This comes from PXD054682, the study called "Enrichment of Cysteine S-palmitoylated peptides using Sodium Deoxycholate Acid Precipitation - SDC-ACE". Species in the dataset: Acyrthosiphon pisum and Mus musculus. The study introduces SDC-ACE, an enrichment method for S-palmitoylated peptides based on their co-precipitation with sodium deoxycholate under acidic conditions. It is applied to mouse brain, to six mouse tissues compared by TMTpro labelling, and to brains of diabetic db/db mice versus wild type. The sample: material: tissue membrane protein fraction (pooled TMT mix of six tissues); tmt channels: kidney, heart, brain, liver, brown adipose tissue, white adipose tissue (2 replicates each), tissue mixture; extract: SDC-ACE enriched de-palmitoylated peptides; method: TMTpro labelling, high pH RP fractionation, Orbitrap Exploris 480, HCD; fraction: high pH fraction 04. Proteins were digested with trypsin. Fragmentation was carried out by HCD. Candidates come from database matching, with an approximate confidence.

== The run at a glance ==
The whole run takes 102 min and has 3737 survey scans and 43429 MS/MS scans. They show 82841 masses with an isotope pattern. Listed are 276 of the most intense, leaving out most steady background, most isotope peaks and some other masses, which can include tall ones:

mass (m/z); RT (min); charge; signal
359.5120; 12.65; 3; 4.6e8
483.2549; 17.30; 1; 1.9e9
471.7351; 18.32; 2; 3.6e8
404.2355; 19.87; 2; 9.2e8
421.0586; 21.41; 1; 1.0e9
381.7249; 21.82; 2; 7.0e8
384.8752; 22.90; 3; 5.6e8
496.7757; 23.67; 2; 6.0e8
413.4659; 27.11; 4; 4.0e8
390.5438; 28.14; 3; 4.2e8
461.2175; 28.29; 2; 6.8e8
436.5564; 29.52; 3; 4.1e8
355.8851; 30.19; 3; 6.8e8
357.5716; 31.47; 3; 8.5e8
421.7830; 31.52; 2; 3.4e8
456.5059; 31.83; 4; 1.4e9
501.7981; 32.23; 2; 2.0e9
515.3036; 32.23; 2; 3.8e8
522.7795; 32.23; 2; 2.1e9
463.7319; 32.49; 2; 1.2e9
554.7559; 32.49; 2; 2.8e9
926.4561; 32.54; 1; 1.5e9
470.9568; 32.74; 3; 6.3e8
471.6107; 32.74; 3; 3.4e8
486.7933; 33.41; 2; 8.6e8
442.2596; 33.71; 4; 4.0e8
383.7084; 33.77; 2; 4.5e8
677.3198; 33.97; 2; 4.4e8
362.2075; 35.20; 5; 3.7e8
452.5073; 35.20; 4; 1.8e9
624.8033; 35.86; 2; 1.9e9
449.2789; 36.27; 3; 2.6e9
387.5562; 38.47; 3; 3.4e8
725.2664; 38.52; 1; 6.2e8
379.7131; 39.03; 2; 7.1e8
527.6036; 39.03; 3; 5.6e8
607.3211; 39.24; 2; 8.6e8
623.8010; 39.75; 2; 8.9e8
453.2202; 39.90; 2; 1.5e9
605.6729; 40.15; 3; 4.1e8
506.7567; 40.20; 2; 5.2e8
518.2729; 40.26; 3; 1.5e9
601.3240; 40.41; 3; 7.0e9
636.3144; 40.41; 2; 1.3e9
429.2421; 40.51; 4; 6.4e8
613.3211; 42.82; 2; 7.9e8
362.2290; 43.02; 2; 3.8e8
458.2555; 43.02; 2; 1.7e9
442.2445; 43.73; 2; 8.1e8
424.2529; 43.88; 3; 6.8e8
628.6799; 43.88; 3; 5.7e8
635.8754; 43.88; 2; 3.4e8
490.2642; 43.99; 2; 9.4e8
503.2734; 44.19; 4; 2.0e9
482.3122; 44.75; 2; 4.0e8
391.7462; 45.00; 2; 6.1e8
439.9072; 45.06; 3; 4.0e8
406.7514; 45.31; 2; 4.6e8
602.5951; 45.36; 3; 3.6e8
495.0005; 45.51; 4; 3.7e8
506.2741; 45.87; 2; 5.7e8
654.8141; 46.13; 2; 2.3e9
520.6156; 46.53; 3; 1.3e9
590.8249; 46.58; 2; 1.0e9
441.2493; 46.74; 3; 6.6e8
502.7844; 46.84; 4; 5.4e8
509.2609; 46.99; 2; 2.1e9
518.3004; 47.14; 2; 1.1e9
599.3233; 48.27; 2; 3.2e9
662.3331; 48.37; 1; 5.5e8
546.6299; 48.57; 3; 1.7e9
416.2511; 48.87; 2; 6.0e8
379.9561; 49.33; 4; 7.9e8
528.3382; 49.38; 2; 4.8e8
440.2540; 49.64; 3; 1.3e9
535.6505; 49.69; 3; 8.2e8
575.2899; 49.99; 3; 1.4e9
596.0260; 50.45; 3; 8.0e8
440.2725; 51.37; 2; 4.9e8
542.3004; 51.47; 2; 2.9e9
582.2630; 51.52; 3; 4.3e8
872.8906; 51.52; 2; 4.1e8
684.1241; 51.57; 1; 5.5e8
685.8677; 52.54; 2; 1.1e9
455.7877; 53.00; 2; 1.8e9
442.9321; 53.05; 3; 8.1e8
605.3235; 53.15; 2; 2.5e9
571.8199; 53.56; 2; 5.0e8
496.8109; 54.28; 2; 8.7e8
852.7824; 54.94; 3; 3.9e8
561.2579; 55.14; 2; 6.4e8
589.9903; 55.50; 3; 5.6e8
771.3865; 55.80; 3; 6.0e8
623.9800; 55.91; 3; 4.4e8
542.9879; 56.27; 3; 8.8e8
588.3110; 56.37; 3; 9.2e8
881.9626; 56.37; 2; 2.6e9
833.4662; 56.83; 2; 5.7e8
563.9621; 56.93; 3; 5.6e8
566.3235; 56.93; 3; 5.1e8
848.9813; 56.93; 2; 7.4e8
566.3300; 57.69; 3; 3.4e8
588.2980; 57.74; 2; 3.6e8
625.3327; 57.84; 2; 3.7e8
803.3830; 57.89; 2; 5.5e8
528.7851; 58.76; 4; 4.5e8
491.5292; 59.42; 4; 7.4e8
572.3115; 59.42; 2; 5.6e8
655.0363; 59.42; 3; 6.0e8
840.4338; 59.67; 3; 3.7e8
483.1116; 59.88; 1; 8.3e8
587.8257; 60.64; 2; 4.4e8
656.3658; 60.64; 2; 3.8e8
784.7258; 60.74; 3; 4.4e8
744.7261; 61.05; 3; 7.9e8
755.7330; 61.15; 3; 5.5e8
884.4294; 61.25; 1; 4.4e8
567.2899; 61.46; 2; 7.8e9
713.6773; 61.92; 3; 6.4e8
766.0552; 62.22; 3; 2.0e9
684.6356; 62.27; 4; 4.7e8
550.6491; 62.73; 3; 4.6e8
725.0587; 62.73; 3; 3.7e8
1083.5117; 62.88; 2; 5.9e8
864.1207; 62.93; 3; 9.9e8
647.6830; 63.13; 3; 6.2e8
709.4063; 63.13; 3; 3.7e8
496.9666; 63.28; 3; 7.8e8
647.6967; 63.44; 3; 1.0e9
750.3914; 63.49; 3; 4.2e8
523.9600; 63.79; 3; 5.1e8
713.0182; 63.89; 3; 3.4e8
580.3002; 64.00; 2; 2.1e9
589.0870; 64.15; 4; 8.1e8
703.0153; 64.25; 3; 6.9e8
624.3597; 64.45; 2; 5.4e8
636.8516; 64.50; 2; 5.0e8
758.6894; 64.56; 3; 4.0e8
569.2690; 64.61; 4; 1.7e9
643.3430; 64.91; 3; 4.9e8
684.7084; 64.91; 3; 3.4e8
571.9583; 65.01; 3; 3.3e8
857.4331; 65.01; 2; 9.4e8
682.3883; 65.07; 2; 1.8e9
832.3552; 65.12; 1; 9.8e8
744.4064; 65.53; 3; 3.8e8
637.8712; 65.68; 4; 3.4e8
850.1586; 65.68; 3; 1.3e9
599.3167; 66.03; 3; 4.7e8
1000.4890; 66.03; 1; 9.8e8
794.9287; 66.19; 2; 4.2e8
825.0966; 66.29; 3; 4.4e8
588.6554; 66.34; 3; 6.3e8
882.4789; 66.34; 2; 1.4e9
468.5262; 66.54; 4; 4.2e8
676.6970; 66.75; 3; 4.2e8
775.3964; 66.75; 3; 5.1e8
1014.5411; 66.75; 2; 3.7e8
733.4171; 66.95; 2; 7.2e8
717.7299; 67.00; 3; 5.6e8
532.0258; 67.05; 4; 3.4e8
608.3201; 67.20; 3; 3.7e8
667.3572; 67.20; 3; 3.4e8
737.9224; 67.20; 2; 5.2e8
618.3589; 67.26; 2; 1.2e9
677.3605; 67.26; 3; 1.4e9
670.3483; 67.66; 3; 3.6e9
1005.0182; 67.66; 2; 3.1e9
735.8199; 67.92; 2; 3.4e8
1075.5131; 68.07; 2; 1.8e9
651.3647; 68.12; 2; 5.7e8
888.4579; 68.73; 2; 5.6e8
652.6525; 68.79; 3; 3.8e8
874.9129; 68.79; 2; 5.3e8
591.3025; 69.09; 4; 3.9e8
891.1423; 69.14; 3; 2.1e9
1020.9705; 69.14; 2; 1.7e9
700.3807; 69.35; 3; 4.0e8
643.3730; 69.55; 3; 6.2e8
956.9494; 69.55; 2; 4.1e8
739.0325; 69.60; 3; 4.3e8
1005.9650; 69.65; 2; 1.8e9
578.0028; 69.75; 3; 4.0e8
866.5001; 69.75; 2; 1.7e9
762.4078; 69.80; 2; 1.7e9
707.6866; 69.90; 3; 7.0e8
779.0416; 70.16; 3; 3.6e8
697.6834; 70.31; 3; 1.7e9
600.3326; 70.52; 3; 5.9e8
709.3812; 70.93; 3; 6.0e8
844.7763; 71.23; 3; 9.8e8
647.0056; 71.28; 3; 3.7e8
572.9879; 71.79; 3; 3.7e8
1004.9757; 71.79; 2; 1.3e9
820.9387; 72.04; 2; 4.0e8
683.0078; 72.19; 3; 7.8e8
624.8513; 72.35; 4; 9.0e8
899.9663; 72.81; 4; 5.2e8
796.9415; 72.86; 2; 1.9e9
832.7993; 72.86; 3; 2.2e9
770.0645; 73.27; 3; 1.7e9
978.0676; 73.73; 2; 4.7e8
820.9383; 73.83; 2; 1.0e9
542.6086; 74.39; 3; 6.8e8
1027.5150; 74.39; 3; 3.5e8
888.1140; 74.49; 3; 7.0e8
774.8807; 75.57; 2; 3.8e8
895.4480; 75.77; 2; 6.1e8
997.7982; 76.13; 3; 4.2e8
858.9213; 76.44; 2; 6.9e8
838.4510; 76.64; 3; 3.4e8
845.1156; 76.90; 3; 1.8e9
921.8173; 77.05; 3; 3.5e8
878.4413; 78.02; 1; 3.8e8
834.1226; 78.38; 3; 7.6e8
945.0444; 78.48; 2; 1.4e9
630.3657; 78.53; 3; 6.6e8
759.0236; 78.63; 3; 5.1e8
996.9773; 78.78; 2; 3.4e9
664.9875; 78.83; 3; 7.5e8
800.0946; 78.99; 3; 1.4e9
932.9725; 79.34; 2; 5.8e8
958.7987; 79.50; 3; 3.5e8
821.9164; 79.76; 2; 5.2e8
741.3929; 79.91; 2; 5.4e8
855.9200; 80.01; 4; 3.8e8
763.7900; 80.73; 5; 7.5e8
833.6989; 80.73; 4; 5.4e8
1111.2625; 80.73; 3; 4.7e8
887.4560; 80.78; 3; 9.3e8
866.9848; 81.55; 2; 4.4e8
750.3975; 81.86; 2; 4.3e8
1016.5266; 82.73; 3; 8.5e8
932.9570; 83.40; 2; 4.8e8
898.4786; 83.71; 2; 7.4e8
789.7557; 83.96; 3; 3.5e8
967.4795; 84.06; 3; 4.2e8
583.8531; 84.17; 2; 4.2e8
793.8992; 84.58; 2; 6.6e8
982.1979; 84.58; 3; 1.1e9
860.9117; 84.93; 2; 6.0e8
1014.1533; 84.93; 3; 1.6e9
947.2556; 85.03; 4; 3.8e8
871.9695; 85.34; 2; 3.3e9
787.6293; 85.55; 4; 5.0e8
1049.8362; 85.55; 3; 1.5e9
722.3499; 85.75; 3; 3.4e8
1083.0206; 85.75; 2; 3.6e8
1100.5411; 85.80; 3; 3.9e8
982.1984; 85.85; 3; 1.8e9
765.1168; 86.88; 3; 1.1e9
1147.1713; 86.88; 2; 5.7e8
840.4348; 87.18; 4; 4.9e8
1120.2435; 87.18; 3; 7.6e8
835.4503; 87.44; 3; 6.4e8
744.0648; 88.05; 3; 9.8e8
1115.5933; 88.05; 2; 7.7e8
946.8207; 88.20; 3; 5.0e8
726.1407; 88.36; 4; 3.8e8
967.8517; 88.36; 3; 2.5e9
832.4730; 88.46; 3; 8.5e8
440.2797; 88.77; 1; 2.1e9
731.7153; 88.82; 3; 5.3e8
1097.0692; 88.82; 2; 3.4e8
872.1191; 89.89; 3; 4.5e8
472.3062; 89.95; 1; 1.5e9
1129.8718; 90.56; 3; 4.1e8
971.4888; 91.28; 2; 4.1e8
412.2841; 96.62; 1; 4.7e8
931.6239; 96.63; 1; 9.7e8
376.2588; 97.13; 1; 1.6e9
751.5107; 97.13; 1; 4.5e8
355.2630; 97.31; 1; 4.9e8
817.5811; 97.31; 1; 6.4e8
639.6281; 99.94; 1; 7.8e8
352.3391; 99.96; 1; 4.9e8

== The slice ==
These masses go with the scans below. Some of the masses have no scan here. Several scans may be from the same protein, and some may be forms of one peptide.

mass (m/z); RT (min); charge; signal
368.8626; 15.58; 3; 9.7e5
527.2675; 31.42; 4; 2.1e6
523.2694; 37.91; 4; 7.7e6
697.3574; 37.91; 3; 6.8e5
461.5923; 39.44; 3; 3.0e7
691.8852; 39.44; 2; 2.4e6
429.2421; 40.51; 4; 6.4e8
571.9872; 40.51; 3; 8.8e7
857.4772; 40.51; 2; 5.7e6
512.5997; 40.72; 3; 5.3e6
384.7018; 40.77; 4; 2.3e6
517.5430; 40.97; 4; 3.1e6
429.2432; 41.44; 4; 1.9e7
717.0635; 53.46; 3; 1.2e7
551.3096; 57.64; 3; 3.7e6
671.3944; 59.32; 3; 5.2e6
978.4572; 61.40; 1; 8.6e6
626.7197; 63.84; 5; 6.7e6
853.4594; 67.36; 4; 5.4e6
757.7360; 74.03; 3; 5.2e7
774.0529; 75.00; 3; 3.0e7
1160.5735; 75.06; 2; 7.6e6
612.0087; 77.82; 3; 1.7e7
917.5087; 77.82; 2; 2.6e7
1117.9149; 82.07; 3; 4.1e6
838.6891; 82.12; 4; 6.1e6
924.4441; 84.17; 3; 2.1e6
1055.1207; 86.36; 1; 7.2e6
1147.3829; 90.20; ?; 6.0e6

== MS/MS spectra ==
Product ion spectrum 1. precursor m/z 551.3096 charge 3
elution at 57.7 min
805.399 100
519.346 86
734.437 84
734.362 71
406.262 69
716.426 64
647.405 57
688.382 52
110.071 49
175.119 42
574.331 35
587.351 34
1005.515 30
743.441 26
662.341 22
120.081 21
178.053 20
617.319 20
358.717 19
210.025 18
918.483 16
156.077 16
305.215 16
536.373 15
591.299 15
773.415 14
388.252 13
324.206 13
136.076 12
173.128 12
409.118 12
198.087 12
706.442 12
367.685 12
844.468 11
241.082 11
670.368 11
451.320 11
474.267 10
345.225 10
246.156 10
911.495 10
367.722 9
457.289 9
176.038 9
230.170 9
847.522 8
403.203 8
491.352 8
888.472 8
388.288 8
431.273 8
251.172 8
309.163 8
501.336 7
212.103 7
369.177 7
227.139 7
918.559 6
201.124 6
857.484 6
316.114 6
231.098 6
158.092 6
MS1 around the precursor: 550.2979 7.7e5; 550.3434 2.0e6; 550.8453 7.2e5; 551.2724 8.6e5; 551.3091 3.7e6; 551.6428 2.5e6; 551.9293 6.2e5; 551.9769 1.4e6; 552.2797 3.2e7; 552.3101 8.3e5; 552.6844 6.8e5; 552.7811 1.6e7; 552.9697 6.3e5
Leading candidate: [+304.2071]-TIQSLGNLVC[+57.0215]SR
Reliability: strong
Other possibilities: none close
From: Ras GTPase-activating protein 3 (A0A8R2HA69, Acyrthosiphon pisum)
What each peak is: y7 805.399, b2 519.346, b4 734.437, b1 406.262, b4-H2O 716.426, b3 647.405, y1 175.119, y9 1005.515, y8 918.483, intact tag 305.215, internal SL-CO 173.128, a4 706.442, b5 847.522, y7++ 403.203, a2 491.352, b2-H2O 501.336, internal SL 201.124, y1-NH3 158.092

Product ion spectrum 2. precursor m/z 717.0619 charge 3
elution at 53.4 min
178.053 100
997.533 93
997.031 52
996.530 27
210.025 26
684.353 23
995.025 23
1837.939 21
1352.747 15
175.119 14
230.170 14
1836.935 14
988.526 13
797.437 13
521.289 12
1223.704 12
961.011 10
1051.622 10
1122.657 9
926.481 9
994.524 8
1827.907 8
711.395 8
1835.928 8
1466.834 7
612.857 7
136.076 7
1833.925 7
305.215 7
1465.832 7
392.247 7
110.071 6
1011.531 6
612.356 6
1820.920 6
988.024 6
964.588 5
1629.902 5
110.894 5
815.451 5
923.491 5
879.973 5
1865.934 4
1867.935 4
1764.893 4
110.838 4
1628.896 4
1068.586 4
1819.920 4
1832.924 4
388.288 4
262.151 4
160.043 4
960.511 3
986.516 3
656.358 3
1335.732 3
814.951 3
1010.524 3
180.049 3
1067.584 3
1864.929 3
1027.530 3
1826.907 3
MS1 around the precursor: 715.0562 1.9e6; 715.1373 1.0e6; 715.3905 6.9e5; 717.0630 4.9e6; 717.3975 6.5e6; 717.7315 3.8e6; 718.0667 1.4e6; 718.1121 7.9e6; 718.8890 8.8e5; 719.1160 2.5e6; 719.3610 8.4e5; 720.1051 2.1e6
Leading candidate: [+304.2071]-SEYIETASGNK[+304.2071]VSR
Reliability: very strong
Other possibilities: none close
From: Dynactin subunit 5 (Dctn5, Q9QZB9)
What each peak is: b3 684.353, y10 1352.747, y1 175.119, b4 797.437, b2 521.289, y9 1223.704, y7 1051.622, y8 1122.657, b5 926.481, precursor-NH3+++ 711.395, y11 13C 1466.834, y9++ 13C 612.857, imm. Y 136.076, intact tag 305.215, y11 1465.832, b1 392.247, y9++ 612.356, y6 964.588, y12 13C 1629.902, y12++ 13C 815.451, y12 1628.896, y2 262.151, a3 656.358, y10-NH3 1335.732, y12++ 814.951, b6 1027.530

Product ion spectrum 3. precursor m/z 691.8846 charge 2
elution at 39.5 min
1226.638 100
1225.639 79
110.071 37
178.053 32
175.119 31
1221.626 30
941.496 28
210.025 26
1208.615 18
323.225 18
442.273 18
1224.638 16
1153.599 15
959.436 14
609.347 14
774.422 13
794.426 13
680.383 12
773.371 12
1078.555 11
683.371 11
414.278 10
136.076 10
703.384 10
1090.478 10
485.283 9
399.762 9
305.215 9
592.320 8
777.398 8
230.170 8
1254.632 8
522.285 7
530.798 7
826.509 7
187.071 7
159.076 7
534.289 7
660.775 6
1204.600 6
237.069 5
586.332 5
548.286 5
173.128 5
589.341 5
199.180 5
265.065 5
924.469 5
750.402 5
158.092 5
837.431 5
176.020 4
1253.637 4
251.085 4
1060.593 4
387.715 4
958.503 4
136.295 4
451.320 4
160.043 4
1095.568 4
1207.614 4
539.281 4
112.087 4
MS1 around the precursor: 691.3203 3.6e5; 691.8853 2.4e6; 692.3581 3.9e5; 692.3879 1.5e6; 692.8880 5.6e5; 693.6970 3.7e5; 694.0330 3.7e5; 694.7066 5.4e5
Leading candidate: [+304.2071]-HFNAPSHIR
Reliability: very strong
Other possibilities: none close
From: Large ribosomal subunit protein uL24 (Rpl26, P61255)
What each peak is: imm. H 110.071, y1 175.119, y8 941.496, b1 442.273, y5 609.347, b4 774.422, y7 794.426, y6 680.383, precursor-NH3++ 683.371, a1 414.278, b3 703.384, intact tag 305.215, y5-NH3 592.320, y7-NH3 777.398, b7++ 548.286, b2 589.341, y8-NH3 924.469, y1-NH3 158.092, b4++ 387.715, b6 958.503, b7 1095.568, b7-H2O++ 539.281, imm. R-NH3 112.087

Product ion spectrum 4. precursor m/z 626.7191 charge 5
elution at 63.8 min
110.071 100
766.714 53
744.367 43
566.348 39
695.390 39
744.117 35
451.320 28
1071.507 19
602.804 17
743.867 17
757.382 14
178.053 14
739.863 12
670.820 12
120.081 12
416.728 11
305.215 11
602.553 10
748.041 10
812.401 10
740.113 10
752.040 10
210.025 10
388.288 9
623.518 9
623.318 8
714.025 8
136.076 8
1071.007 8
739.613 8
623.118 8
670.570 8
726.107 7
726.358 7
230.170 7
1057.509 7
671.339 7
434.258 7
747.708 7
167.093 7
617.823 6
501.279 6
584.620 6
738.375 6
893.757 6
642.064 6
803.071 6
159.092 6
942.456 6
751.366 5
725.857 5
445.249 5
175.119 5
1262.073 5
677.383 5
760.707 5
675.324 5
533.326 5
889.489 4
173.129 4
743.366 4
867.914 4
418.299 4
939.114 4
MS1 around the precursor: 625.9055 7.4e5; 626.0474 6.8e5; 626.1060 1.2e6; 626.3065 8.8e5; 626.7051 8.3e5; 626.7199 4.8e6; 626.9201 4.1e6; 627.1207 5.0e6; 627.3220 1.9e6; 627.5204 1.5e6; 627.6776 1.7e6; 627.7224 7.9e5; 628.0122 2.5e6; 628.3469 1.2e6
Leading candidate: [+304.2071]-EVTRWEEC[+57.0215]SNRFLQTGHEDK[+304.2071]
Reliability: very strong
Other possibilities: none close
From: Starch-binding domain-containing protein 1 (Stbd1, Q8C7E7)
What each peak is: imm. H 110.071, b16+++ 766.714, y2 566.348, y3 695.390, y1 451.320, imm. F 120.081, y4++ 416.728, intact tag 305.215, b15+++ 13C 748.041, b17+++ 812.401, precursor-NH3^5 13C 623.518, precursor-NH3^5 623.318, b14+++ 714.025, precursor-H2O^5 623.118, b13+++ 671.339, b1 434.258, b15+++ 747.708, b7++ 617.823, b11+++ 584.620, b19+++ 893.757, imm. W 159.092, y3-H2O 677.383, b2 533.326, b11-NH3++ 867.914

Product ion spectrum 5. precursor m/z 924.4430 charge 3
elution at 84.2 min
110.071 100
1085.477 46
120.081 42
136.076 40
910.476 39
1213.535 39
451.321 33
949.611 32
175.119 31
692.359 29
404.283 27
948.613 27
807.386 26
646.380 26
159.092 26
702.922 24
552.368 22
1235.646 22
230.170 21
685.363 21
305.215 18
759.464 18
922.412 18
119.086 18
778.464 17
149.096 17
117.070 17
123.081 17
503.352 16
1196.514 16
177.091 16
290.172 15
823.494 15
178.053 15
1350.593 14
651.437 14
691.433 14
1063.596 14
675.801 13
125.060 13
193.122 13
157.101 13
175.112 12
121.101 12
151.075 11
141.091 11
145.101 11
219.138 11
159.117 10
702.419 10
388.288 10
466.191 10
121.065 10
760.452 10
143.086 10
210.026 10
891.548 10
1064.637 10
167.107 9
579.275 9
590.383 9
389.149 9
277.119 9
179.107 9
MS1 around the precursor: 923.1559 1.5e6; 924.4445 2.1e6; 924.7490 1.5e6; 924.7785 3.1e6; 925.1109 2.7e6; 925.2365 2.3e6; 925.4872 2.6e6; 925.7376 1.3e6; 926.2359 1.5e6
Leading candidate: [+304.2071]-VVSTSLGN[+0.9840]GDWHQYDDIIC[+57.0215]MR
Reliability: very strong
Other possibilities: none close
From: E3 ubiquitin-protein ligase RNF213 (Rnf213, E9Q555)
What each peak is: imm. H 110.071, y8 1085.477, imm. Y 136.076, y9 1213.535, y1 175.119, y5 692.359, b1 404.283, y6 807.386, imm. W 159.092, b10 1235.646, intact tag 305.215, y7 922.412, b5 778.464, b2 503.352, y9-NH3 1196.514, y10 1350.593, b4 691.433, b8 1063.596, y10++ 675.801, y3 466.191, b5-H2O 760.452, b6 891.548, y4 579.275, b3 590.383

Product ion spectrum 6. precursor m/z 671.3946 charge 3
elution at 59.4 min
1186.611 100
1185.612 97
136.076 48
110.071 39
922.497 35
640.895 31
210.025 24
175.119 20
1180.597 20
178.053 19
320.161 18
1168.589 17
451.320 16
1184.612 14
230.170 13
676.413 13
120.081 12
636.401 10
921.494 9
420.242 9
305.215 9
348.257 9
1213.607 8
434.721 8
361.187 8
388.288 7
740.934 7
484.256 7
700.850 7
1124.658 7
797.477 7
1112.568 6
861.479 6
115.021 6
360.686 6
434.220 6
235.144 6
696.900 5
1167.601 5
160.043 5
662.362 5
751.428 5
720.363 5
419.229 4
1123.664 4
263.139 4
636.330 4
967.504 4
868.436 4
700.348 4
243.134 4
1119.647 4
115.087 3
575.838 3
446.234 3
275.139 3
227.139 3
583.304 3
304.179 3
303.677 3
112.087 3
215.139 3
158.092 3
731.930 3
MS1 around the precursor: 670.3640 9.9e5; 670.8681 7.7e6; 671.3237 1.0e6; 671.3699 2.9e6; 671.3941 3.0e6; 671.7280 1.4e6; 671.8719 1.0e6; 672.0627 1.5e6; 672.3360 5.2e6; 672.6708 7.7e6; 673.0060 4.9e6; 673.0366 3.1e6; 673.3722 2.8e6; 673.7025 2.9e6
Leading candidate: GVYVIEAPK[+304.2071]DGQK[+304.2071]
Reliability: very strong
Other possibilities: none close
From: E3 ubiquitin-protein ligase RNF213 (Rnf213, E9Q555)
What each peak is: imm. Y 136.076, y6++ 640.895, b3 320.161, y1 451.320, y7++ 676.413, y3 636.401, intact tag 305.215, y8++ 740.934, y9++ 797.477, y4 751.428, b4 419.229, y8-H2O++ 731.930

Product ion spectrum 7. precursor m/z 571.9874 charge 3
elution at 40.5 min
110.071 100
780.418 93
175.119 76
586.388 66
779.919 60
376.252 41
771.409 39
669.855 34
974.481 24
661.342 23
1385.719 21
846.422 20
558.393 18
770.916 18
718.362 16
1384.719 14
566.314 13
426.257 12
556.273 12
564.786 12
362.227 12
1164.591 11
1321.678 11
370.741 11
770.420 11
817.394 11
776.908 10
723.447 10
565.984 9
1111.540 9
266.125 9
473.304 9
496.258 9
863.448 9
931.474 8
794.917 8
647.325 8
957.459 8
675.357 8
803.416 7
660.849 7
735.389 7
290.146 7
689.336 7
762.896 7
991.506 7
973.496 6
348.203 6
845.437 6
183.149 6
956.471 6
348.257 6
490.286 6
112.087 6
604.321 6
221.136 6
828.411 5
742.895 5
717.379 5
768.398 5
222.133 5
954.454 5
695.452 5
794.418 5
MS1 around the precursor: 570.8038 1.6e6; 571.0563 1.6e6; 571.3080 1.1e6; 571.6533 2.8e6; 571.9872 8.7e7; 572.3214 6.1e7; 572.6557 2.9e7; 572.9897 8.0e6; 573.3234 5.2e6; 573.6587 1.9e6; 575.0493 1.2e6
Leading candidate: [+304.2071]-APLHQQAAFRDR
Reliability: very strong
Other possibilities: none close
From: Amino acid transporter heavy chain SLC3A1 (Slc3a1, Q91WV7)
What each peak is: imm. H 110.071, y1 175.119, b3 586.388, b1 376.252, y11++ 669.855, y8-NH3 974.481, y11-NH3++ 661.342, y7-NH3 846.422, a3 558.393, b11++ 13C 770.916, y6-NH3 718.362, precursor-NH3+++ 566.314, b5++ 426.257, y9-NH3++ 556.273, y9++ 564.786, b4++ 362.227, y11-NH3 1321.678, b11++ 770.420, b4 723.447, precursor-H2O+++ 565.984, y9-NH3 1111.540, internal HQ 266.125, b2 473.304, y8++ 496.258, y7 863.448, y5-NH3 647.325, internal PLHQQA 675.357, y11-H2O++ 660.849, y6 735.389, y2 290.146, y8 991.506, y8-H2O 973.496, internal PLH 348.203, y7-H2O 845.437, a1 348.257, b6++ 490.286, imm. R-NH3 112.087, internal PLHQQ 604.321, y6-H2O 717.379, a4 695.452

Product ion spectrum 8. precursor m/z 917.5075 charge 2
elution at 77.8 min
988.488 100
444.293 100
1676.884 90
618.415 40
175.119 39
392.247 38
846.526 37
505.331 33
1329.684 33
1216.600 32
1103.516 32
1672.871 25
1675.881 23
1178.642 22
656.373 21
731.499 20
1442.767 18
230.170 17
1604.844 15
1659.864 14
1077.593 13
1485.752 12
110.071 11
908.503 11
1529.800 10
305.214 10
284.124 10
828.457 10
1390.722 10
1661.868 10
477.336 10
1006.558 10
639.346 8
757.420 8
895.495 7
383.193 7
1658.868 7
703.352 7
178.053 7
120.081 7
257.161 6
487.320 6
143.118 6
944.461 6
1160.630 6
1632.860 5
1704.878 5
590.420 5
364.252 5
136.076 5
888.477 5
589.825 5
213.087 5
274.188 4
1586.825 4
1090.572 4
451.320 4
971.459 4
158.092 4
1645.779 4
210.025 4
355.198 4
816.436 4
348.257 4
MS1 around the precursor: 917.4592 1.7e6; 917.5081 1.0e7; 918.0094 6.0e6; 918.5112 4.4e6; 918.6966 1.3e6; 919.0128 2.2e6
Leading candidate: [+304.2071]-SILLDC[+57.0215]ATPDAVVR
Reliability: very strong
Other possibilities: none close
From: E3 ubiquitin-protein ligase RNF213 (Rnf213, E9Q555)
What each peak is: y9 988.488, y4 444.293, b3 618.415, y1 175.119, b1 392.247, b5 846.526, b2 505.331, y12 1329.684, y11 1216.600, y10 1103.516, b8 1178.642, y6 656.373, b4 731.499, y13 1442.767, b7 1077.593, precursor-H2O++ 908.503, intact tag 305.214, internal PDA 284.124, y8 828.457, b10 1390.722, a2 477.336, b6 1006.558, y6-NH3 639.346, y7 757.420, internal PDAV 383.193, y2-NH3 257.161, b2-H2O 487.320, b8-H2O 1160.630, a3 590.420, a1 364.252, internal PD 213.087, y2 274.188, y9-NH3 971.459, y1-NH3 158.092

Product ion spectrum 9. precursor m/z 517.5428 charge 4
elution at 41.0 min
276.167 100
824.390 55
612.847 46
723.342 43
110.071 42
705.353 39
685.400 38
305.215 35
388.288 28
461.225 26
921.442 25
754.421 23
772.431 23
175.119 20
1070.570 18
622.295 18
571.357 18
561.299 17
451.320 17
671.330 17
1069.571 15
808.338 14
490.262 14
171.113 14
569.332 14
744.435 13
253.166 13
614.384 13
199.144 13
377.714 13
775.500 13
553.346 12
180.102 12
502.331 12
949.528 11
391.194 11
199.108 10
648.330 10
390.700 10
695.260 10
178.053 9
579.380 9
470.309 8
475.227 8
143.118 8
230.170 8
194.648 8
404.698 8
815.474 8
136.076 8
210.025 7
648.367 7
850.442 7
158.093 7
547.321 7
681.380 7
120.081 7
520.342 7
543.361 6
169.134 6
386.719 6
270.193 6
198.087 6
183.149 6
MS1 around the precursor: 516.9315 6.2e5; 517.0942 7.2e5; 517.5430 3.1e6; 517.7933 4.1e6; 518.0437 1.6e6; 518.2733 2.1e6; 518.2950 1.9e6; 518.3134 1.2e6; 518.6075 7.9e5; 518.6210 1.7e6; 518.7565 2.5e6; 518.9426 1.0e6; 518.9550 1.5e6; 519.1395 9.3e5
Leading candidate: IRLSTNSASK[+304.2071]GSAVDTR
Reliability: very strong
Other possibilities: none close
From: Amino acid transporter heavy chain SLC3A1 (Slc3a1, Q91WV7)
What each peak is: y2 276.167, y9++ 612.847, y7 705.353, b6 685.400, intact tag 305.215, b7-H2O 754.421, b7 772.431, y1 175.119, b5 571.357, y5 561.299, y4 490.262, internal AV 171.113, y8++ 569.332, a7 744.435, b2-NH3 253.166, b7-H2O++ 377.714, b5-H2O 553.346, internal SK[+304.2071]-H2O 502.331, y3 391.194, y6 648.330, b4 470.309, internal AV-CO 143.118, y10++ 648.367, y1-NH3 158.093, internal SK[+304.2071] 520.342, a5 543.361, b7++ 386.719, b2 270.193

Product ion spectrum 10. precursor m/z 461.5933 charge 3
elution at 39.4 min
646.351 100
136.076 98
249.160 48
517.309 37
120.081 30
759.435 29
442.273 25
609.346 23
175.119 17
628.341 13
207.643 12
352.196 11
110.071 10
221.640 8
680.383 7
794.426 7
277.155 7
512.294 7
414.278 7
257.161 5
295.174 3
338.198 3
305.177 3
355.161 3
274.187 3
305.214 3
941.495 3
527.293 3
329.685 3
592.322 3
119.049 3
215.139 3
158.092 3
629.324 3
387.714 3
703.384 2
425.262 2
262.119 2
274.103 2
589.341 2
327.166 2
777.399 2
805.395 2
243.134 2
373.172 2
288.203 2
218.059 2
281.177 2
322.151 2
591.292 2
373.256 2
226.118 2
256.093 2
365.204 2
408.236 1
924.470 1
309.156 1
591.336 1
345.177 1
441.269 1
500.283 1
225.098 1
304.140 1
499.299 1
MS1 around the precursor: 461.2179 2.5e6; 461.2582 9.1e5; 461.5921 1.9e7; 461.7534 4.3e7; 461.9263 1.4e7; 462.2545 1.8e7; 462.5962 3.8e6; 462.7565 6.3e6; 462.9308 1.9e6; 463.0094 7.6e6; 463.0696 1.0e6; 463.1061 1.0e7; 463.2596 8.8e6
Same neutral mass as scan 3, in a different charge state and at about the same time. Shared peaks include scan 3's b2, b3, b4++, y1, y5, y6, y7 and y8.
Leading candidate: [+304.2071]-HFNAPSHIR
Reliability: very strong
Other possibilities: none close
From: Large ribosomal subunit protein uL24 (Rpl26, P61255)
What each peak is: imm. F 120.081, b1 442.273, y5 609.346, y1 175.119, b3++ 352.196, imm. H 110.071, b1++ 221.640, y6 680.383, y7 794.426, y4 512.294, a1 414.278, b2++ 295.174, y5++ 305.177, intact tag 305.214, y8 941.495, y5-NH3 592.322, y1-NH3 158.092, b4++ 387.714, b3 703.384, y3 425.262, b2 589.341, y7-NH3 777.399, y2 288.203, internal PSH 322.151, y3-NH3 408.236, y8-NH3 924.470, y5-H2O 591.336, internal PSH-H2O 304.140

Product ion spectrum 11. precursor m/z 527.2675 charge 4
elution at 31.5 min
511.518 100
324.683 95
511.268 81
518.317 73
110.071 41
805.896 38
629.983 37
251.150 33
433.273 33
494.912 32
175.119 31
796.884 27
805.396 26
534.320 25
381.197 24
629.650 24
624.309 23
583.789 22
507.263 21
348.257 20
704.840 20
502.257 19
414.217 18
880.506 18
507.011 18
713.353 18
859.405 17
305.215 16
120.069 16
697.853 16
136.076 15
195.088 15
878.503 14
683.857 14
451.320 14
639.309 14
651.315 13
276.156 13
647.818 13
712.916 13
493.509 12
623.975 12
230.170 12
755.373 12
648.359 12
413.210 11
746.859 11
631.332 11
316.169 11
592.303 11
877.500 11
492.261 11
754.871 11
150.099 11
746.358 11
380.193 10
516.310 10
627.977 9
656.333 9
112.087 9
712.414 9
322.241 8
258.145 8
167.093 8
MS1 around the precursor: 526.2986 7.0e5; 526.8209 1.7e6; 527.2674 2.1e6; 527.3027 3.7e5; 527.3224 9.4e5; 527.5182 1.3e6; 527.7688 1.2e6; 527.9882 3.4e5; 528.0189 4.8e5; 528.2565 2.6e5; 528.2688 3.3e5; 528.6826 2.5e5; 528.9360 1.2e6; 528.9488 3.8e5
Leading candidate: [+304.2071]-QTM[+15.9949]NQYSREPGRYR
Reliability: very strong
Other possibilities: none close
From: Amino acid transporter heavy chain SLC3A1 (Slc3a1, Q91WV7)
What each peak is: precursor-CH4SO++++ 13C 511.518, y5++ 324.683, precursor-CH4SO++++ 511.268, b1 433.273, y1 175.119, b2 534.320, y9-NH3++ 583.789, y11-NH3++ 704.840, y8-NH3++ 502.257, y11++ 713.353, intact tag 305.215, imm. Y 136.076, y4++ 276.156, y10-NH3++ 647.818, y5 648.359, y5-NH3 631.332, y5-NH3++ 316.169, y9++ 592.303, b2-H2O 516.310, y10++ 656.333, imm. R-NH3 112.087

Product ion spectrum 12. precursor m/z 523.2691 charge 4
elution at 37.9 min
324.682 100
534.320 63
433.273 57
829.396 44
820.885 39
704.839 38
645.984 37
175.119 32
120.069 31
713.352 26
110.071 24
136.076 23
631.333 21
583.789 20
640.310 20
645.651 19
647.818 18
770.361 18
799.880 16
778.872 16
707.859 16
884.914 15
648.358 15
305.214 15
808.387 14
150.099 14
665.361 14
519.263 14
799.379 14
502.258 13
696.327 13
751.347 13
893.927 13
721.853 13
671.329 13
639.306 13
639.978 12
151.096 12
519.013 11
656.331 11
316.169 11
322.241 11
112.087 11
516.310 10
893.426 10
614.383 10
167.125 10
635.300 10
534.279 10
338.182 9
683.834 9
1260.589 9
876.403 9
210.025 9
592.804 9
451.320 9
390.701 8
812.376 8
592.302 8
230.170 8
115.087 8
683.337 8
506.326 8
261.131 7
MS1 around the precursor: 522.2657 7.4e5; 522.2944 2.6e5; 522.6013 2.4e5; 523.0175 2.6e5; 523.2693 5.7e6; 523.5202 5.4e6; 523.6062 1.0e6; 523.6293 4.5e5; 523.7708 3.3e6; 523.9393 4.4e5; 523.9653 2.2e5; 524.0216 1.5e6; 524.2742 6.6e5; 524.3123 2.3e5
Compared with scan 11, this peptide measures about 15.99 Da lighter. The peaks in common include that scan's b1, b2, y1, y5, y5++, y9++, y10++ and y11++.
Leading candidate: [+304.2071]-QTMNQYSREPGRYR
Reliability: very strong
Other possibilities: none close
From: Amino acid transporter heavy chain SLC3A1 (Slc3a1, Q91WV7)
What each peak is: y5++ 324.682, b2 534.320, b1 433.273, y13++ 829.396, y13-NH3++ 820.885, y11-NH3++ 704.839, y1 175.119, y11++ 713.352, imm. Y 136.076, y5-NH3 631.333, y9-NH3++ 583.789, y10-NH3++ 647.818, y12-NH3++ 770.361, y12++ 778.872, y5 648.358, intact tag 305.214, b3 665.361, precursor-NH3++++ 13C 519.263, y8-NH3++ 502.258, b9++ 721.853, precursor-NH3++++ 519.013, y10++ 656.331, y5-NH3++ 316.169, imm. R-NH3 112.087, b2-H2O 516.310, y4-NH3 534.279, y2 338.182, y9++ 13C 592.804, y9++ 592.302, a2 506.326

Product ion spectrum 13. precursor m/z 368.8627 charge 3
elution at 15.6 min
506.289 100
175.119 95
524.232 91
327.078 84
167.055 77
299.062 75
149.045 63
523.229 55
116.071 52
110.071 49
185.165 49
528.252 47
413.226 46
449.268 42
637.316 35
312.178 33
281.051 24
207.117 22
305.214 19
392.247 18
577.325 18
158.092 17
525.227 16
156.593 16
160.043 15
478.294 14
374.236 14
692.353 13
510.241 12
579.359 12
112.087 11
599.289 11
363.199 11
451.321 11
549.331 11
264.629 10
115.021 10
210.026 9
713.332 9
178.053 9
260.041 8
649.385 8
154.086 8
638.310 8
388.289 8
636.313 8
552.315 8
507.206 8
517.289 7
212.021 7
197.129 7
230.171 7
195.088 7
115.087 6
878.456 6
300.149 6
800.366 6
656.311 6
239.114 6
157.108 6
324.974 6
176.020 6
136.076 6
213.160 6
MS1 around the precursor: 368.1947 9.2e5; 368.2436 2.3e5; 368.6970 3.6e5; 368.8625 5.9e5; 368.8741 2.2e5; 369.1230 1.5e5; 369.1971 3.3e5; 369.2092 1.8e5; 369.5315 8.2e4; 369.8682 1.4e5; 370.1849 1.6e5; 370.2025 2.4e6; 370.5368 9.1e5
Leading candidate: [+304.2071]-SGGADTHR
Reliability: very strong
Other possibilities: none close
From: Centrosomal protein of 78 kDa (Cep78, Q6IRU7)
What each peak is: b3 506.289, y1 175.119, imm. H 110.071, y4 528.252, y3 413.226, b2 449.268, y2 312.178, y3++ 207.117, intact tag 305.214, b1 392.247, b4 577.325, y1-NH3 158.092, y2++ 156.593, a3 478.294, b5 692.353, y4-H2O 510.241, imm. R-NH3 112.087, y5 599.289, a4 549.331, y4++ 264.629, y7 713.332, y5++ 300.149, y6 656.311, y1-H2O 157.108

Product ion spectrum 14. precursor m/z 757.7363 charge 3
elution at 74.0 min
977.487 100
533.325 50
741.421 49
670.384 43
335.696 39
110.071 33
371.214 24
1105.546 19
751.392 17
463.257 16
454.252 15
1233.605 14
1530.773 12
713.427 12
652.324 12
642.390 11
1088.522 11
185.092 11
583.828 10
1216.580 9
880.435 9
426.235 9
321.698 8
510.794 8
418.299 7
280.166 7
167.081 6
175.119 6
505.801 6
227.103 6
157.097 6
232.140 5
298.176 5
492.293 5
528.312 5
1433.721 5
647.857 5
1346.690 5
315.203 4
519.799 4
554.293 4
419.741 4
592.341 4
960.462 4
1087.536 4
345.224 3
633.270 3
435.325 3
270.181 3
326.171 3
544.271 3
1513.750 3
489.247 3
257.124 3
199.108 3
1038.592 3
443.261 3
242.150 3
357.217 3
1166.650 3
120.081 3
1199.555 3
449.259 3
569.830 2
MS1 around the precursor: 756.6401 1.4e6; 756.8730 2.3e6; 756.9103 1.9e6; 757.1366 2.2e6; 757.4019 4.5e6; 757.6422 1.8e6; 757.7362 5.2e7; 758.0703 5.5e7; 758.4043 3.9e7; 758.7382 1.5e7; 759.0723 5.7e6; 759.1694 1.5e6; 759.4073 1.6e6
Leading candidate: [+304.2071]-LDHAPSLQQPEVC[+57.0215]FIGR
Reliability: very strong
Other possibilities: none close
From: GTP-binding protein 8 (Gtpbp8, Q9CY28)
What each peak is: y8 977.487, b2 533.325, b4 741.421, b3 670.384, b3++ 335.696, imm. H 110.071, b4++ 371.214, y9 1105.546, y6 751.392, b6++ 463.257, b6-H2O++ 454.252, y10 1233.605, y13 1530.773, a4 713.427, y5 652.324, a3 642.390, y9-NH3 1088.522, internal PS 185.092, b8++ 583.828, y10-NH3 1216.580, y7 880.435, internal PSLQ 426.235, b7-H2O++ 510.794, b1 418.299, internal PSL-H2O 280.166, internal PS-H2O 167.081, y1 175.119, internal PE 227.103, internal PS-CO 157.097, y2 232.140, internal PSL 298.176, y4 492.293, y12 1433.721, b9++ 647.857, y11 1346.690, b7++ 519.799, internal PSLQQ 554.293, b5++ 419.741, y8-NH3 960.462, y9-H2O 1087.536, y3 345.224, internal PEVC[+57.0215]F 633.270, internal PEV 326.171, y9-H2O++ 544.271, y13-NH3 1513.750, y8++ 489.247, internal QQ 257.124, internal PE-CO 199.108, b7 1038.592, internal LQ 242.150, b8 1166.650, imm. F 120.081

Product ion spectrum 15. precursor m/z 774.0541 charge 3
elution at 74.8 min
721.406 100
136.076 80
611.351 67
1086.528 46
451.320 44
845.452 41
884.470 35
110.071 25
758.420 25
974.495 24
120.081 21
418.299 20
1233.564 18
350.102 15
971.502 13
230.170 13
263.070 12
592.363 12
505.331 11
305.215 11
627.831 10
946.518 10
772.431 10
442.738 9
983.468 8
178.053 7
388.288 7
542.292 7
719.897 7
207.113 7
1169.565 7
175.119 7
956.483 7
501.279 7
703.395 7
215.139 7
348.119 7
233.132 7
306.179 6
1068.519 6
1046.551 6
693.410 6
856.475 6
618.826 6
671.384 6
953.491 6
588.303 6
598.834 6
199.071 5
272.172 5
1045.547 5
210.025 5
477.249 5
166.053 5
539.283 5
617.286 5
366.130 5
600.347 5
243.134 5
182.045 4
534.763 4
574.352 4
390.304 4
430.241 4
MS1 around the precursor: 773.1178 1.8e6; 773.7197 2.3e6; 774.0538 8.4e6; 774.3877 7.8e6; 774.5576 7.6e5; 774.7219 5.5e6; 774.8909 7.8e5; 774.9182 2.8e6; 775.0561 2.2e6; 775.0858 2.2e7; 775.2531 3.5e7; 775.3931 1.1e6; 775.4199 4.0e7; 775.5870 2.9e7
Leading candidate: [+304.2071]-ISSEYSDM[+15.9949]IESFC[+57.0215]K[+304.2071]
Reliability: very strong
Other possibilities: none close
From: UDP-glucuronosyltransferase (Ugt2b1, Q8R084)
What each peak is: b4 721.406, imm. Y 136.076, y2 611.351, b7 1086.528, y1 451.320, y4 845.452, b5 884.470, y3 758.420, y5 974.495, imm. F 120.081, b1 418.299, b8 1233.564, internal SDM[+15.9949] 350.102, b6 971.502, internal DM[+15.9949] 263.070, b3 592.363, b2 505.331, intact tag 305.215, b8-CH4SO 1169.565, y5-H2O 956.483, b4-H2O 703.395, internal IE-CO 215.139, internal YSD-H2O 348.119, y2++ 306.179, b7-H2O 1068.519, a4 693.410, a5 856.475, b6-H2O 953.491, internal YSD 366.130, internal IE 243.134, b3-H2O 574.352, a1 390.304

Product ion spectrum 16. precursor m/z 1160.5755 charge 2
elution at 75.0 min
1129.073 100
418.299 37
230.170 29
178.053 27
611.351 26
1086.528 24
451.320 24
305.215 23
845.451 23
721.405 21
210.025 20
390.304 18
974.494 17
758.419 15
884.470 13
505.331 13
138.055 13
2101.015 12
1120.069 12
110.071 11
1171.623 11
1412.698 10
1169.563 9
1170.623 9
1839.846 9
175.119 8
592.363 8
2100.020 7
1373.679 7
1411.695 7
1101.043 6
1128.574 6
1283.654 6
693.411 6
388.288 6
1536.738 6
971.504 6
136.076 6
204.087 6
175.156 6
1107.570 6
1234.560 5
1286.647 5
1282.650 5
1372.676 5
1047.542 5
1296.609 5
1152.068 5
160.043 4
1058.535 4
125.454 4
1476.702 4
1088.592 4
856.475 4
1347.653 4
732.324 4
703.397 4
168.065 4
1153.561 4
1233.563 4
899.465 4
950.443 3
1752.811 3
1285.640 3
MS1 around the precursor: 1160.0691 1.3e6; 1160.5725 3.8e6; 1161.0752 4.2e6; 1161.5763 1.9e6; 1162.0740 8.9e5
Same neutral mass as scan 15, at another charge and at about the same time. The peaks in common include that scan's b6, b7, b8, y1, y2, y3, y4 and y5.
Leading candidate: [+304.2071]-ISSEYSDM[+15.9949]IESFC[+57.0215]K[+304.2071]
Reliability: very strong
Other possibilities: none close
From: UDP-glucuronosyltransferase (Ugt2b1, Q8R084)
What each peak is: b1 418.299, y2 611.351, b7 1086.528, y1 451.320, intact tag 305.215, y4 845.451, b4 721.405, a1 390.304, y5 974.494, y3 758.419, b5 884.470, b2 505.331, y7-CH4SO 13C 1171.623, b10-CH4SO 13C 1412.698, b8-CH4SO 1169.563, y7-CH4SO 1170.623, b3 592.363, y9-CH4SO 13C 1373.679, b10-CH4SO 1411.695, precursor-CH4SO++ 1128.574, b9-CH4SO 13C 1283.654, a4 693.411, b6 971.504, imm. Y 136.076, b8 13C 1234.560, b9-CH4SO 1282.650, y9-CH4SO 1372.676, precursor-NH3++ 1152.068, a7 1058.535, a5 856.475, b4-H2O 703.397, b8 1233.563, y8-CH4SO 1285.640

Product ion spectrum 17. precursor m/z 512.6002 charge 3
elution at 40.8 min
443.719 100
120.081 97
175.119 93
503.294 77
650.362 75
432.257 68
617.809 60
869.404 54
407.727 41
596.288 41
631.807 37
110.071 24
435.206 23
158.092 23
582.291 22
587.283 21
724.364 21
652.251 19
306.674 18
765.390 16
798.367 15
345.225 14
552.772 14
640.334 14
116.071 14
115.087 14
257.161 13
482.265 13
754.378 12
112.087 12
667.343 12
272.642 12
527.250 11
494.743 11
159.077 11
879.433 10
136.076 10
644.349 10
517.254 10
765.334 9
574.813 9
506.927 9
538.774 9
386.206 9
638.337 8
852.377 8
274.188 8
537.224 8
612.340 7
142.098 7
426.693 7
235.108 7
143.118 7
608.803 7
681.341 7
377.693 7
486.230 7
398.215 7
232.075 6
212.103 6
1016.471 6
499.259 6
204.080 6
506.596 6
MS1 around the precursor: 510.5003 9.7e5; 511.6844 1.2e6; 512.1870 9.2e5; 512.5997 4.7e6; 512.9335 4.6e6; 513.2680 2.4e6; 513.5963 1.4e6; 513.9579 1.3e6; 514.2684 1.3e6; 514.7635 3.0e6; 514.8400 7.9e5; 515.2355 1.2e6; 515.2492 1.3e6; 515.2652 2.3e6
Leading candidate: AC[+57.0215]RRLNDFASAVR
Reliability: very strong
Other possibilities: none close
From: Cytochrome c oxidase subunit 5A, mitochondrial (Cox5a, P12787)
What each peak is: b7++ 443.719, imm. F 120.081, y1 175.119, y5 503.294, y6 650.362, y4 432.257, b7-NH3 869.404, b10++ 596.288, b11++ 631.807, b7-NH3++ 435.206, y1-NH3 158.092, b10-H2O++ 587.283, y12-NH3++ 724.364, y7 765.390, y3 345.225, b9++ 552.772, b5-NH3 640.334, y2-NH3 257.161, b6-NH3 754.378, imm. R-NH3 112.087, b4++ 272.642, b4-NH3 527.250, internal AS 159.077, y8 879.433, y11-NH3++ 644.349, b8++ 517.254, y10++ 574.813, precursor-NH3+++ 506.927, b6++ 386.206, y2 274.188, b12++ 681.341, b6-NH3++ 377.693, b2 232.075, b8-NH3 1016.471, internal RLND 499.259, a2 204.080, precursor-H2O+++ 506.596

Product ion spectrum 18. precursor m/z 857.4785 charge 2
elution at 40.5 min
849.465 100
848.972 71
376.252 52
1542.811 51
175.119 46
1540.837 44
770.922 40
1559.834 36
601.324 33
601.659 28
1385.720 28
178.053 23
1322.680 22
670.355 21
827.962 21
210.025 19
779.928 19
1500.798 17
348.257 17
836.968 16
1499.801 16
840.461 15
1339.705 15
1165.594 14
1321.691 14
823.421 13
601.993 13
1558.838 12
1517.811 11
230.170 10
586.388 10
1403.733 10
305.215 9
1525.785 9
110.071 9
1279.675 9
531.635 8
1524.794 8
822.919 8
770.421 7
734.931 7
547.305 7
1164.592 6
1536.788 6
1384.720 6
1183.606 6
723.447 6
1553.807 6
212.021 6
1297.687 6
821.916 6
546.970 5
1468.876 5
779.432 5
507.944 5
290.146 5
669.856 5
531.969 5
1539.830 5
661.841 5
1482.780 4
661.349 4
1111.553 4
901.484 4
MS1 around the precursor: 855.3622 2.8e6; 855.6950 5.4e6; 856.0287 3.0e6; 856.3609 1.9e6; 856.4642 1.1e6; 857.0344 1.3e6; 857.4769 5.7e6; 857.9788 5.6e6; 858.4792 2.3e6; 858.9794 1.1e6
The same neutral mass as scan 7, in a different charge state and at about the same time. Shared peaks include that scan's b1, b3, b4, b11++, y1, y2 and y11++.
Leading candidate: [+304.2071]-APLHQQAAFRDR
Reliability: strong
Other possibilities: none close
From: Amino acid transporter heavy chain SLC3A1 (Slc3a1, Q91WV7)
What each peak is: b1 376.252, y1 175.119, a1 348.257, b3 586.388, intact tag 305.215, imm. H 110.071, b11++ 770.421, b4 723.447, y2 290.146, y11++ 669.856, b11 1539.830

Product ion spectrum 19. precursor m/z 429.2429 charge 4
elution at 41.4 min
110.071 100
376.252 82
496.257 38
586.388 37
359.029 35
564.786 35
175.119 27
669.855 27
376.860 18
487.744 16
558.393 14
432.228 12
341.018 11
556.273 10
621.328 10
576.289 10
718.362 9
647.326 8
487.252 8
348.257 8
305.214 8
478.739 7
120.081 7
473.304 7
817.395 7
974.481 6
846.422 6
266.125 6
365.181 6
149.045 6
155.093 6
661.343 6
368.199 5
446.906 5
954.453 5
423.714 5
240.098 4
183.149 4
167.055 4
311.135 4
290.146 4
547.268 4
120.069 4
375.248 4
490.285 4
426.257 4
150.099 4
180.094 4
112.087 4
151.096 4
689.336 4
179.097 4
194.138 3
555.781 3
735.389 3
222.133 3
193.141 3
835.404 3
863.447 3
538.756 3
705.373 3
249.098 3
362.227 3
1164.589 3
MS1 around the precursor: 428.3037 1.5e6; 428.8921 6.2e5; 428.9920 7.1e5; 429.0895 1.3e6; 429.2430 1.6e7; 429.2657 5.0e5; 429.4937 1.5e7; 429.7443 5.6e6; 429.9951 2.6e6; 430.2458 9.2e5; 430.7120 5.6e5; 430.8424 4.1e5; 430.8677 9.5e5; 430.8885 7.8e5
Same neutral mass as scan 18, at another charge. Shared peaks include scan 18's b1, b3, y1, y2 and y11++.
Leading candidate: [+304.2071]-APLHQQAAFRDR
Reliability: very strong
Other possibilities: none close
From: Amino acid transporter heavy chain SLC3A1 (Slc3a1, Q91WV7)
What each peak is: imm. H 110.071, b1 376.252, y8++ 496.257, b3 586.388, y9++ 564.786, y1 175.119, y11++ 669.855, y9+++ 376.860, y8-NH3++ 487.744, a3 558.393, y7++ 432.228, y9-NH3++ 556.273, y10++ 621.328, y4-NH3 576.289, y6-NH3 718.362, y5-NH3 647.326, y8-H2O++ 487.252, a1 348.257, intact tag 305.214, imm. F 120.081, b2 473.304, y8-NH3 974.481, y7-NH3 846.422, internal HQ 266.125, y11-NH3++ 661.343, y6++ 368.199, y11+++ 446.906, y7-NH3++ 423.714, y2 290.146, b6++ 490.285, b5++ 426.257, imm. R-NH3 112.087, y9-H2O++ 555.781, y6 735.389, y7 863.447, b4++ 362.227

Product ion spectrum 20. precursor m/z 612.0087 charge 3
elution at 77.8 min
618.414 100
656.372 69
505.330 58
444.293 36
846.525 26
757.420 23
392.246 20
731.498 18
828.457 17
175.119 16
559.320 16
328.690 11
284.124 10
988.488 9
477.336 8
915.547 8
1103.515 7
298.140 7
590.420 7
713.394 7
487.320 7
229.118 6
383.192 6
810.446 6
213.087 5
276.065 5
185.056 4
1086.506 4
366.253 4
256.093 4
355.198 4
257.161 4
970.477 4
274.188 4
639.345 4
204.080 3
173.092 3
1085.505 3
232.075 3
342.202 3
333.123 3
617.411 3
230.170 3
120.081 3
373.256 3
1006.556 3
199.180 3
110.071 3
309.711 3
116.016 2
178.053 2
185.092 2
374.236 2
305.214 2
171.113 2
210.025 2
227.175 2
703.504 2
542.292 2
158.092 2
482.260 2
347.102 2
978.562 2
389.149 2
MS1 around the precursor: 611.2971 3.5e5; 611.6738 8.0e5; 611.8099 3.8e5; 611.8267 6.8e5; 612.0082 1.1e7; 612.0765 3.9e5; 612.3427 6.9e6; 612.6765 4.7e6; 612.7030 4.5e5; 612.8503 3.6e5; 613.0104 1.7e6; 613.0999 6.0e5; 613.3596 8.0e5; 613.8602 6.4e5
Same neutral mass as scan 8, in a different charge state and at about the same time. Shared peaks include that scan's y1, y2, y4, y6, y7, y8, y9 and y10.
Leading candidate: [+304.2071]-SILLDC[+57.0215]ATPDAVVR
Reliability: very strong
Other possibilities: none close
From: E3 ubiquitin-protein ligase RNF213 (Rnf213, E9Q555)
What each peak is: b3 618.414, y6 656.372, b2 505.330, y4 444.293, b5 846.525, y7 757.420, b1 392.246, b4 731.498, y8 828.457, y1 175.119, y5 559.320, y6++ 328.690, internal PDA 284.124, y9 988.488, a2 477.336, y10 1103.515, a3 590.420, b2-H2O 487.320, internal LD 229.118, internal PDAV 383.192, y8-H2O 810.446, internal PD 213.087, internal DC[+57.0215] 276.065, y10-H2O 13C 1086.506, y2-NH3 257.161, y9-H2O 970.477, y2 274.188, y6-NH3 639.345, internal C[+57.0215]A-CO 204.080, internal AT 173.092, y10-H2O 1085.505, internal C[+57.0215]A 232.075, internal LLD 342.202, internal C[+57.0215]AT 333.123, y3 373.256, b6 1006.556, internal IL-CO 199.180, internal PD-CO 185.092, intact tag 305.214, internal AV 171.113, internal IL 227.175, a4 703.504, y5-NH3 542.292, y1-NH3 158.092, internal PDAVV 482.260, internal DC[+57.0215]A 347.102, a6 978.562, internal LDC[+57.0215] 389.149

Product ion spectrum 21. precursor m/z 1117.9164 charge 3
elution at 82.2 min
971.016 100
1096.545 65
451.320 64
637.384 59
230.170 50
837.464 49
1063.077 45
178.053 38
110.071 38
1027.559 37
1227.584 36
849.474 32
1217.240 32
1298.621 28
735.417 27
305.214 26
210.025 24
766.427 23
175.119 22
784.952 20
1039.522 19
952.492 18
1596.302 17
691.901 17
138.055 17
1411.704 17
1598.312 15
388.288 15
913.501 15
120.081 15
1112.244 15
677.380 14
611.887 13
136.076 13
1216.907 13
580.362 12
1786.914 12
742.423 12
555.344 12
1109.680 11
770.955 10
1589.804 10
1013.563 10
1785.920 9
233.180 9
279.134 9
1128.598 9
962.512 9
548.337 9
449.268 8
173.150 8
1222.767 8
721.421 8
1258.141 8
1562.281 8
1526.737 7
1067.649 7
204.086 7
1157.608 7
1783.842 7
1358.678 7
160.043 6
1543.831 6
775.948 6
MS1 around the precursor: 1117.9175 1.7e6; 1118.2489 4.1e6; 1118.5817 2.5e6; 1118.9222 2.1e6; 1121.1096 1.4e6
Leading candidate: [+304.2071]-GSVEK[+304.2071]LC[+57.0215]SVEQDLAMGSDAEGEK[+304.2071]
Reliability: very strong
Other possibilities: none close
From: Syntaxin-binding protein 2 (Stxbp2, Q64324)
What each peak is: b12++ 971.016, y8 1096.545, y1 451.320, y3 637.384, y5 837.464, b14++ 1063.077, b13++ 1027.559, y9 1227.584, b10++ 849.474, y10 1298.621, b8++ 735.417, intact tag 305.214, y4 766.427, b9++ 784.952, y7 1039.522, y6 952.492, b7++ 691.901, y11 1411.704, b11++ 913.501, precursor-NH3+++ 1112.244, b4 677.380, b6++ 611.887, y2 580.362, b5++ 555.344, b5 1109.680, b15++ 1128.598, b12-NH3++ 962.512, b3 548.337, b2 449.268, b6 1222.767, b18++ 1258.141, y12 1526.737, y14 1783.842, b9-H2O++ 775.948

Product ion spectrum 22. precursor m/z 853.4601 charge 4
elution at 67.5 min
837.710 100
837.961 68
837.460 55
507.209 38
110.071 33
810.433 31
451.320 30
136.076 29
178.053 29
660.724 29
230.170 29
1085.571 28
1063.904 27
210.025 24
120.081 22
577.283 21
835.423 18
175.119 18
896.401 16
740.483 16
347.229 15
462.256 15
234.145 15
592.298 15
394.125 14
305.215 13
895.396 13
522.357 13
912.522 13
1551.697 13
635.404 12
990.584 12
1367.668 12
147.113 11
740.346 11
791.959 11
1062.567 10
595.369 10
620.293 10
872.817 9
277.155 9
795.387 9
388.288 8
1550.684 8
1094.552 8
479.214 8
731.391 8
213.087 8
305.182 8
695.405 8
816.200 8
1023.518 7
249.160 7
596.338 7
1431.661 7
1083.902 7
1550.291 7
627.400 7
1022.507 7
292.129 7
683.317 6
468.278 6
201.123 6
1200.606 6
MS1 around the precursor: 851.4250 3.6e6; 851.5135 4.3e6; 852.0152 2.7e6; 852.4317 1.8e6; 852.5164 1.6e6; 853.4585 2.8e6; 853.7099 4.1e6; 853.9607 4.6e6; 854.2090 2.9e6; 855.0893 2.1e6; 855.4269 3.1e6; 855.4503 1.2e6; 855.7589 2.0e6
Leading candidate: [+304.2071]-M[+15.9949]EVDYSATVDQRLPEC[+57.0215]EK[+304.2071]LAK[+304.2071]
Reliability: strong
Other possibilities: none close
From: 26S proteasome non-ATPase regulatory subunit 12 (Psmd12, Q9D8W5)
What each peak is: precursor-CH4SO++++ 13C 837.710, precursor-CH4SO++++ 13C2 837.961, precursor-CH4SO++++ 837.460, y1 451.320, imm. Y 136.076, y11+++ 660.724, intact tag 305.215, y2 522.357, y11++ 990.584, b10-CH4SO 1367.668, y8++ 791.959, y17+++ 872.817, b4 795.387, b4-CH4SO 731.391, b10 1431.661

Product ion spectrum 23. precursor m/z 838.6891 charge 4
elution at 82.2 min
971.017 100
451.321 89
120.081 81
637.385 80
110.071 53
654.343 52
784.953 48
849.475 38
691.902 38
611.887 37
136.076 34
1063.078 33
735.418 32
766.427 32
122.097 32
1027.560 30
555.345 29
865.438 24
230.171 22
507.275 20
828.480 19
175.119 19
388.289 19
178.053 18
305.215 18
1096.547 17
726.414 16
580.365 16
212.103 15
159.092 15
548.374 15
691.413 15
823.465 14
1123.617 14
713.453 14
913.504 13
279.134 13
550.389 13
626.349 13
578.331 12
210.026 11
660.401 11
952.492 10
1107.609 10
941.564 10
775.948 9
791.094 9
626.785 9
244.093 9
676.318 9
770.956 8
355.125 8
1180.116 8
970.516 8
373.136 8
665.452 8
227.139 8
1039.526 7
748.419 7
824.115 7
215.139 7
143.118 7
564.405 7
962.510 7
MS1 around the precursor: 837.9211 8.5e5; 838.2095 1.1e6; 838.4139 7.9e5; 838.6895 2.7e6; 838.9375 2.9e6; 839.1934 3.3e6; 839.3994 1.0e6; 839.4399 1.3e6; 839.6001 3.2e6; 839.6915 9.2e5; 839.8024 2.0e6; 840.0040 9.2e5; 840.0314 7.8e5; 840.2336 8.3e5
Same neutral mass as scan 21, at another charge and at about the same time. The peaks in common include that scan's b14++, y1, y2, y3, y4, y6, y7 and y8.
Leading candidate: [+304.2071]-GSVEK[+304.2071]LC[+57.0215]SVEQDLAMGSDAEGEK[+304.2071]
Reliability: very strong
Other possibilities: none close
From: Syntaxin-binding protein 2 (Stxbp2, Q64324)
What each peak is: b12++ 971.017, y1 451.321, y3 637.385, b9++ 784.953, b10++ 849.475, b7++ 691.902, b6++ 611.887, b14++ 1063.078, b8++ 735.418, y4 766.427, b13++ 1027.560, b5++ 555.345, intact tag 305.215, y8 1096.547, b8-H2O++ 726.414, y2 580.365, b11++ 913.504, y6 952.492, b9-H2O++ 775.948, internal QD 244.093, internal EQD-H2O 355.125, internal EQD 373.136, y7 1039.526, y4-H2O 748.419, b12-NH3++ 962.510

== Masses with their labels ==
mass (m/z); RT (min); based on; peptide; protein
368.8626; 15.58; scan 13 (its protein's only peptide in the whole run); [+304.2071]-SGGADTHR; Cep78 (rests on one peptide)
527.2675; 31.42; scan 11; [+304.2071]-QTM[+15.9949]NQYSREPGRYR; Slc3a1
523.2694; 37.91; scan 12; [+304.2071]-QTMNQYSREPGRYR; Slc3a1
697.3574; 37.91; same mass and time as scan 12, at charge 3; [+304.2071]-QTMNQYSREPGRYR; Slc3a1
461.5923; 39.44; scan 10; [+304.2071]-HFNAPSHIR; Rpl26
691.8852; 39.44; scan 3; [+304.2071]-HFNAPSHIR; Rpl26
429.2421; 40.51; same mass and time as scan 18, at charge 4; [+304.2071]-APLHQQAAFRDR; Slc3a1
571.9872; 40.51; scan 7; [+304.2071]-APLHQQAAFRDR; Slc3a1
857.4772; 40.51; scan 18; [+304.2071]-APLHQQAAFRDR; Slc3a1
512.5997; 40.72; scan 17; AC[+57.0215]RRLNDFASAVR; Cox5a
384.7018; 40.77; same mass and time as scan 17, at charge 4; AC[+57.0215]RRLNDFASAVR; Cox5a
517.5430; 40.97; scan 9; IRLSTNSASK[+304.2071]GSAVDTR; Slc3a1
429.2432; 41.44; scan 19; [+304.2071]-APLHQQAAFRDR; Slc3a1
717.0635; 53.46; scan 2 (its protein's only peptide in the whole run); [+304.2071]-SEYIETASGNK[+304.2071]VSR; Dctn5 (rests on one peptide)
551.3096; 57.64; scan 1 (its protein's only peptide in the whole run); [+304.2071]-TIQSLGNLVC[+57.0215]SR; Ras GTPase-activating protein 3 (A0A8R2HA69) (rests on one peptide)
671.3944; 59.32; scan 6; GVYVIEAPK[+304.2071]DGQK[+304.2071]; Rnf213
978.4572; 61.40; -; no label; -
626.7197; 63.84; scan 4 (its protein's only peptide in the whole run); [+304.2071]-EVTRWEEC[+57.0215]SNRFLQTGHEDK[+304.2071]; Stbd1 (rests on one peptide)
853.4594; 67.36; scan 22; [+304.2071]-M[+15.9949]EVDYSATVDQRLPEC[+57.0215]EK[+304.2071]LAK[+304.2071]; Psmd12
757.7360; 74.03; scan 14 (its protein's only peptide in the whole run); [+304.2071]-LDHAPSLQQPEVC[+57.0215]FIGR; Gtpbp8 (rests on one peptide)
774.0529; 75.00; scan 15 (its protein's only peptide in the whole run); [+304.2071]-ISSEYSDM[+15.9949]IESFC[+57.0215]K[+304.2071]; Ugt2b1 (rests on one peptide)
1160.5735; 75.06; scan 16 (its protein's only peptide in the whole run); [+304.2071]-ISSEYSDM[+15.9949]IESFC[+57.0215]K[+304.2071]; Ugt2b1 (rests on one peptide)
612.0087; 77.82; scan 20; [+304.2071]-SILLDC[+57.0215]ATPDAVVR; Rnf213
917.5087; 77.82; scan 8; [+304.2071]-SILLDC[+57.0215]ATPDAVVR; Rnf213
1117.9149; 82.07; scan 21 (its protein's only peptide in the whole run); [+304.2071]-GSVEK[+304.2071]LC[+57.0215]SVEQDLAMGSDAEGEK[+304.2071]; Stxbp2 (rests on one peptide)
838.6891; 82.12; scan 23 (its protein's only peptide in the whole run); [+304.2071]-GSVEK[+304.2071]LC[+57.0215]SVEQDLAMGSDAEGEK[+304.2071]; Stxbp2 (rests on one peptide)
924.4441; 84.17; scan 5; [+304.2071]-VVSTSLGN[+0.9840]GDWHQYDDIIC[+57.0215]MR; Rnf213
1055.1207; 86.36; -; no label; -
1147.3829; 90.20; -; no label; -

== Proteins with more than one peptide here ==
- Scans 5, 6, 8 and 20: 3 peptides of E3 ubiquitin-protein ligase RNF213 (Rnf213, E9Q555). These scans cover residues 454-474, 1507-1519 and 3215-3228 of its 5148 residues.
- Scans 7, 9, 11, 12, 18 and 19: 3 peptides of Amino acid transporter heavy chain SLC3A1 (Slc3a1, Q91WV7). These scans cover residues 365-378, 620-636 and 654-665 of its 685 residues.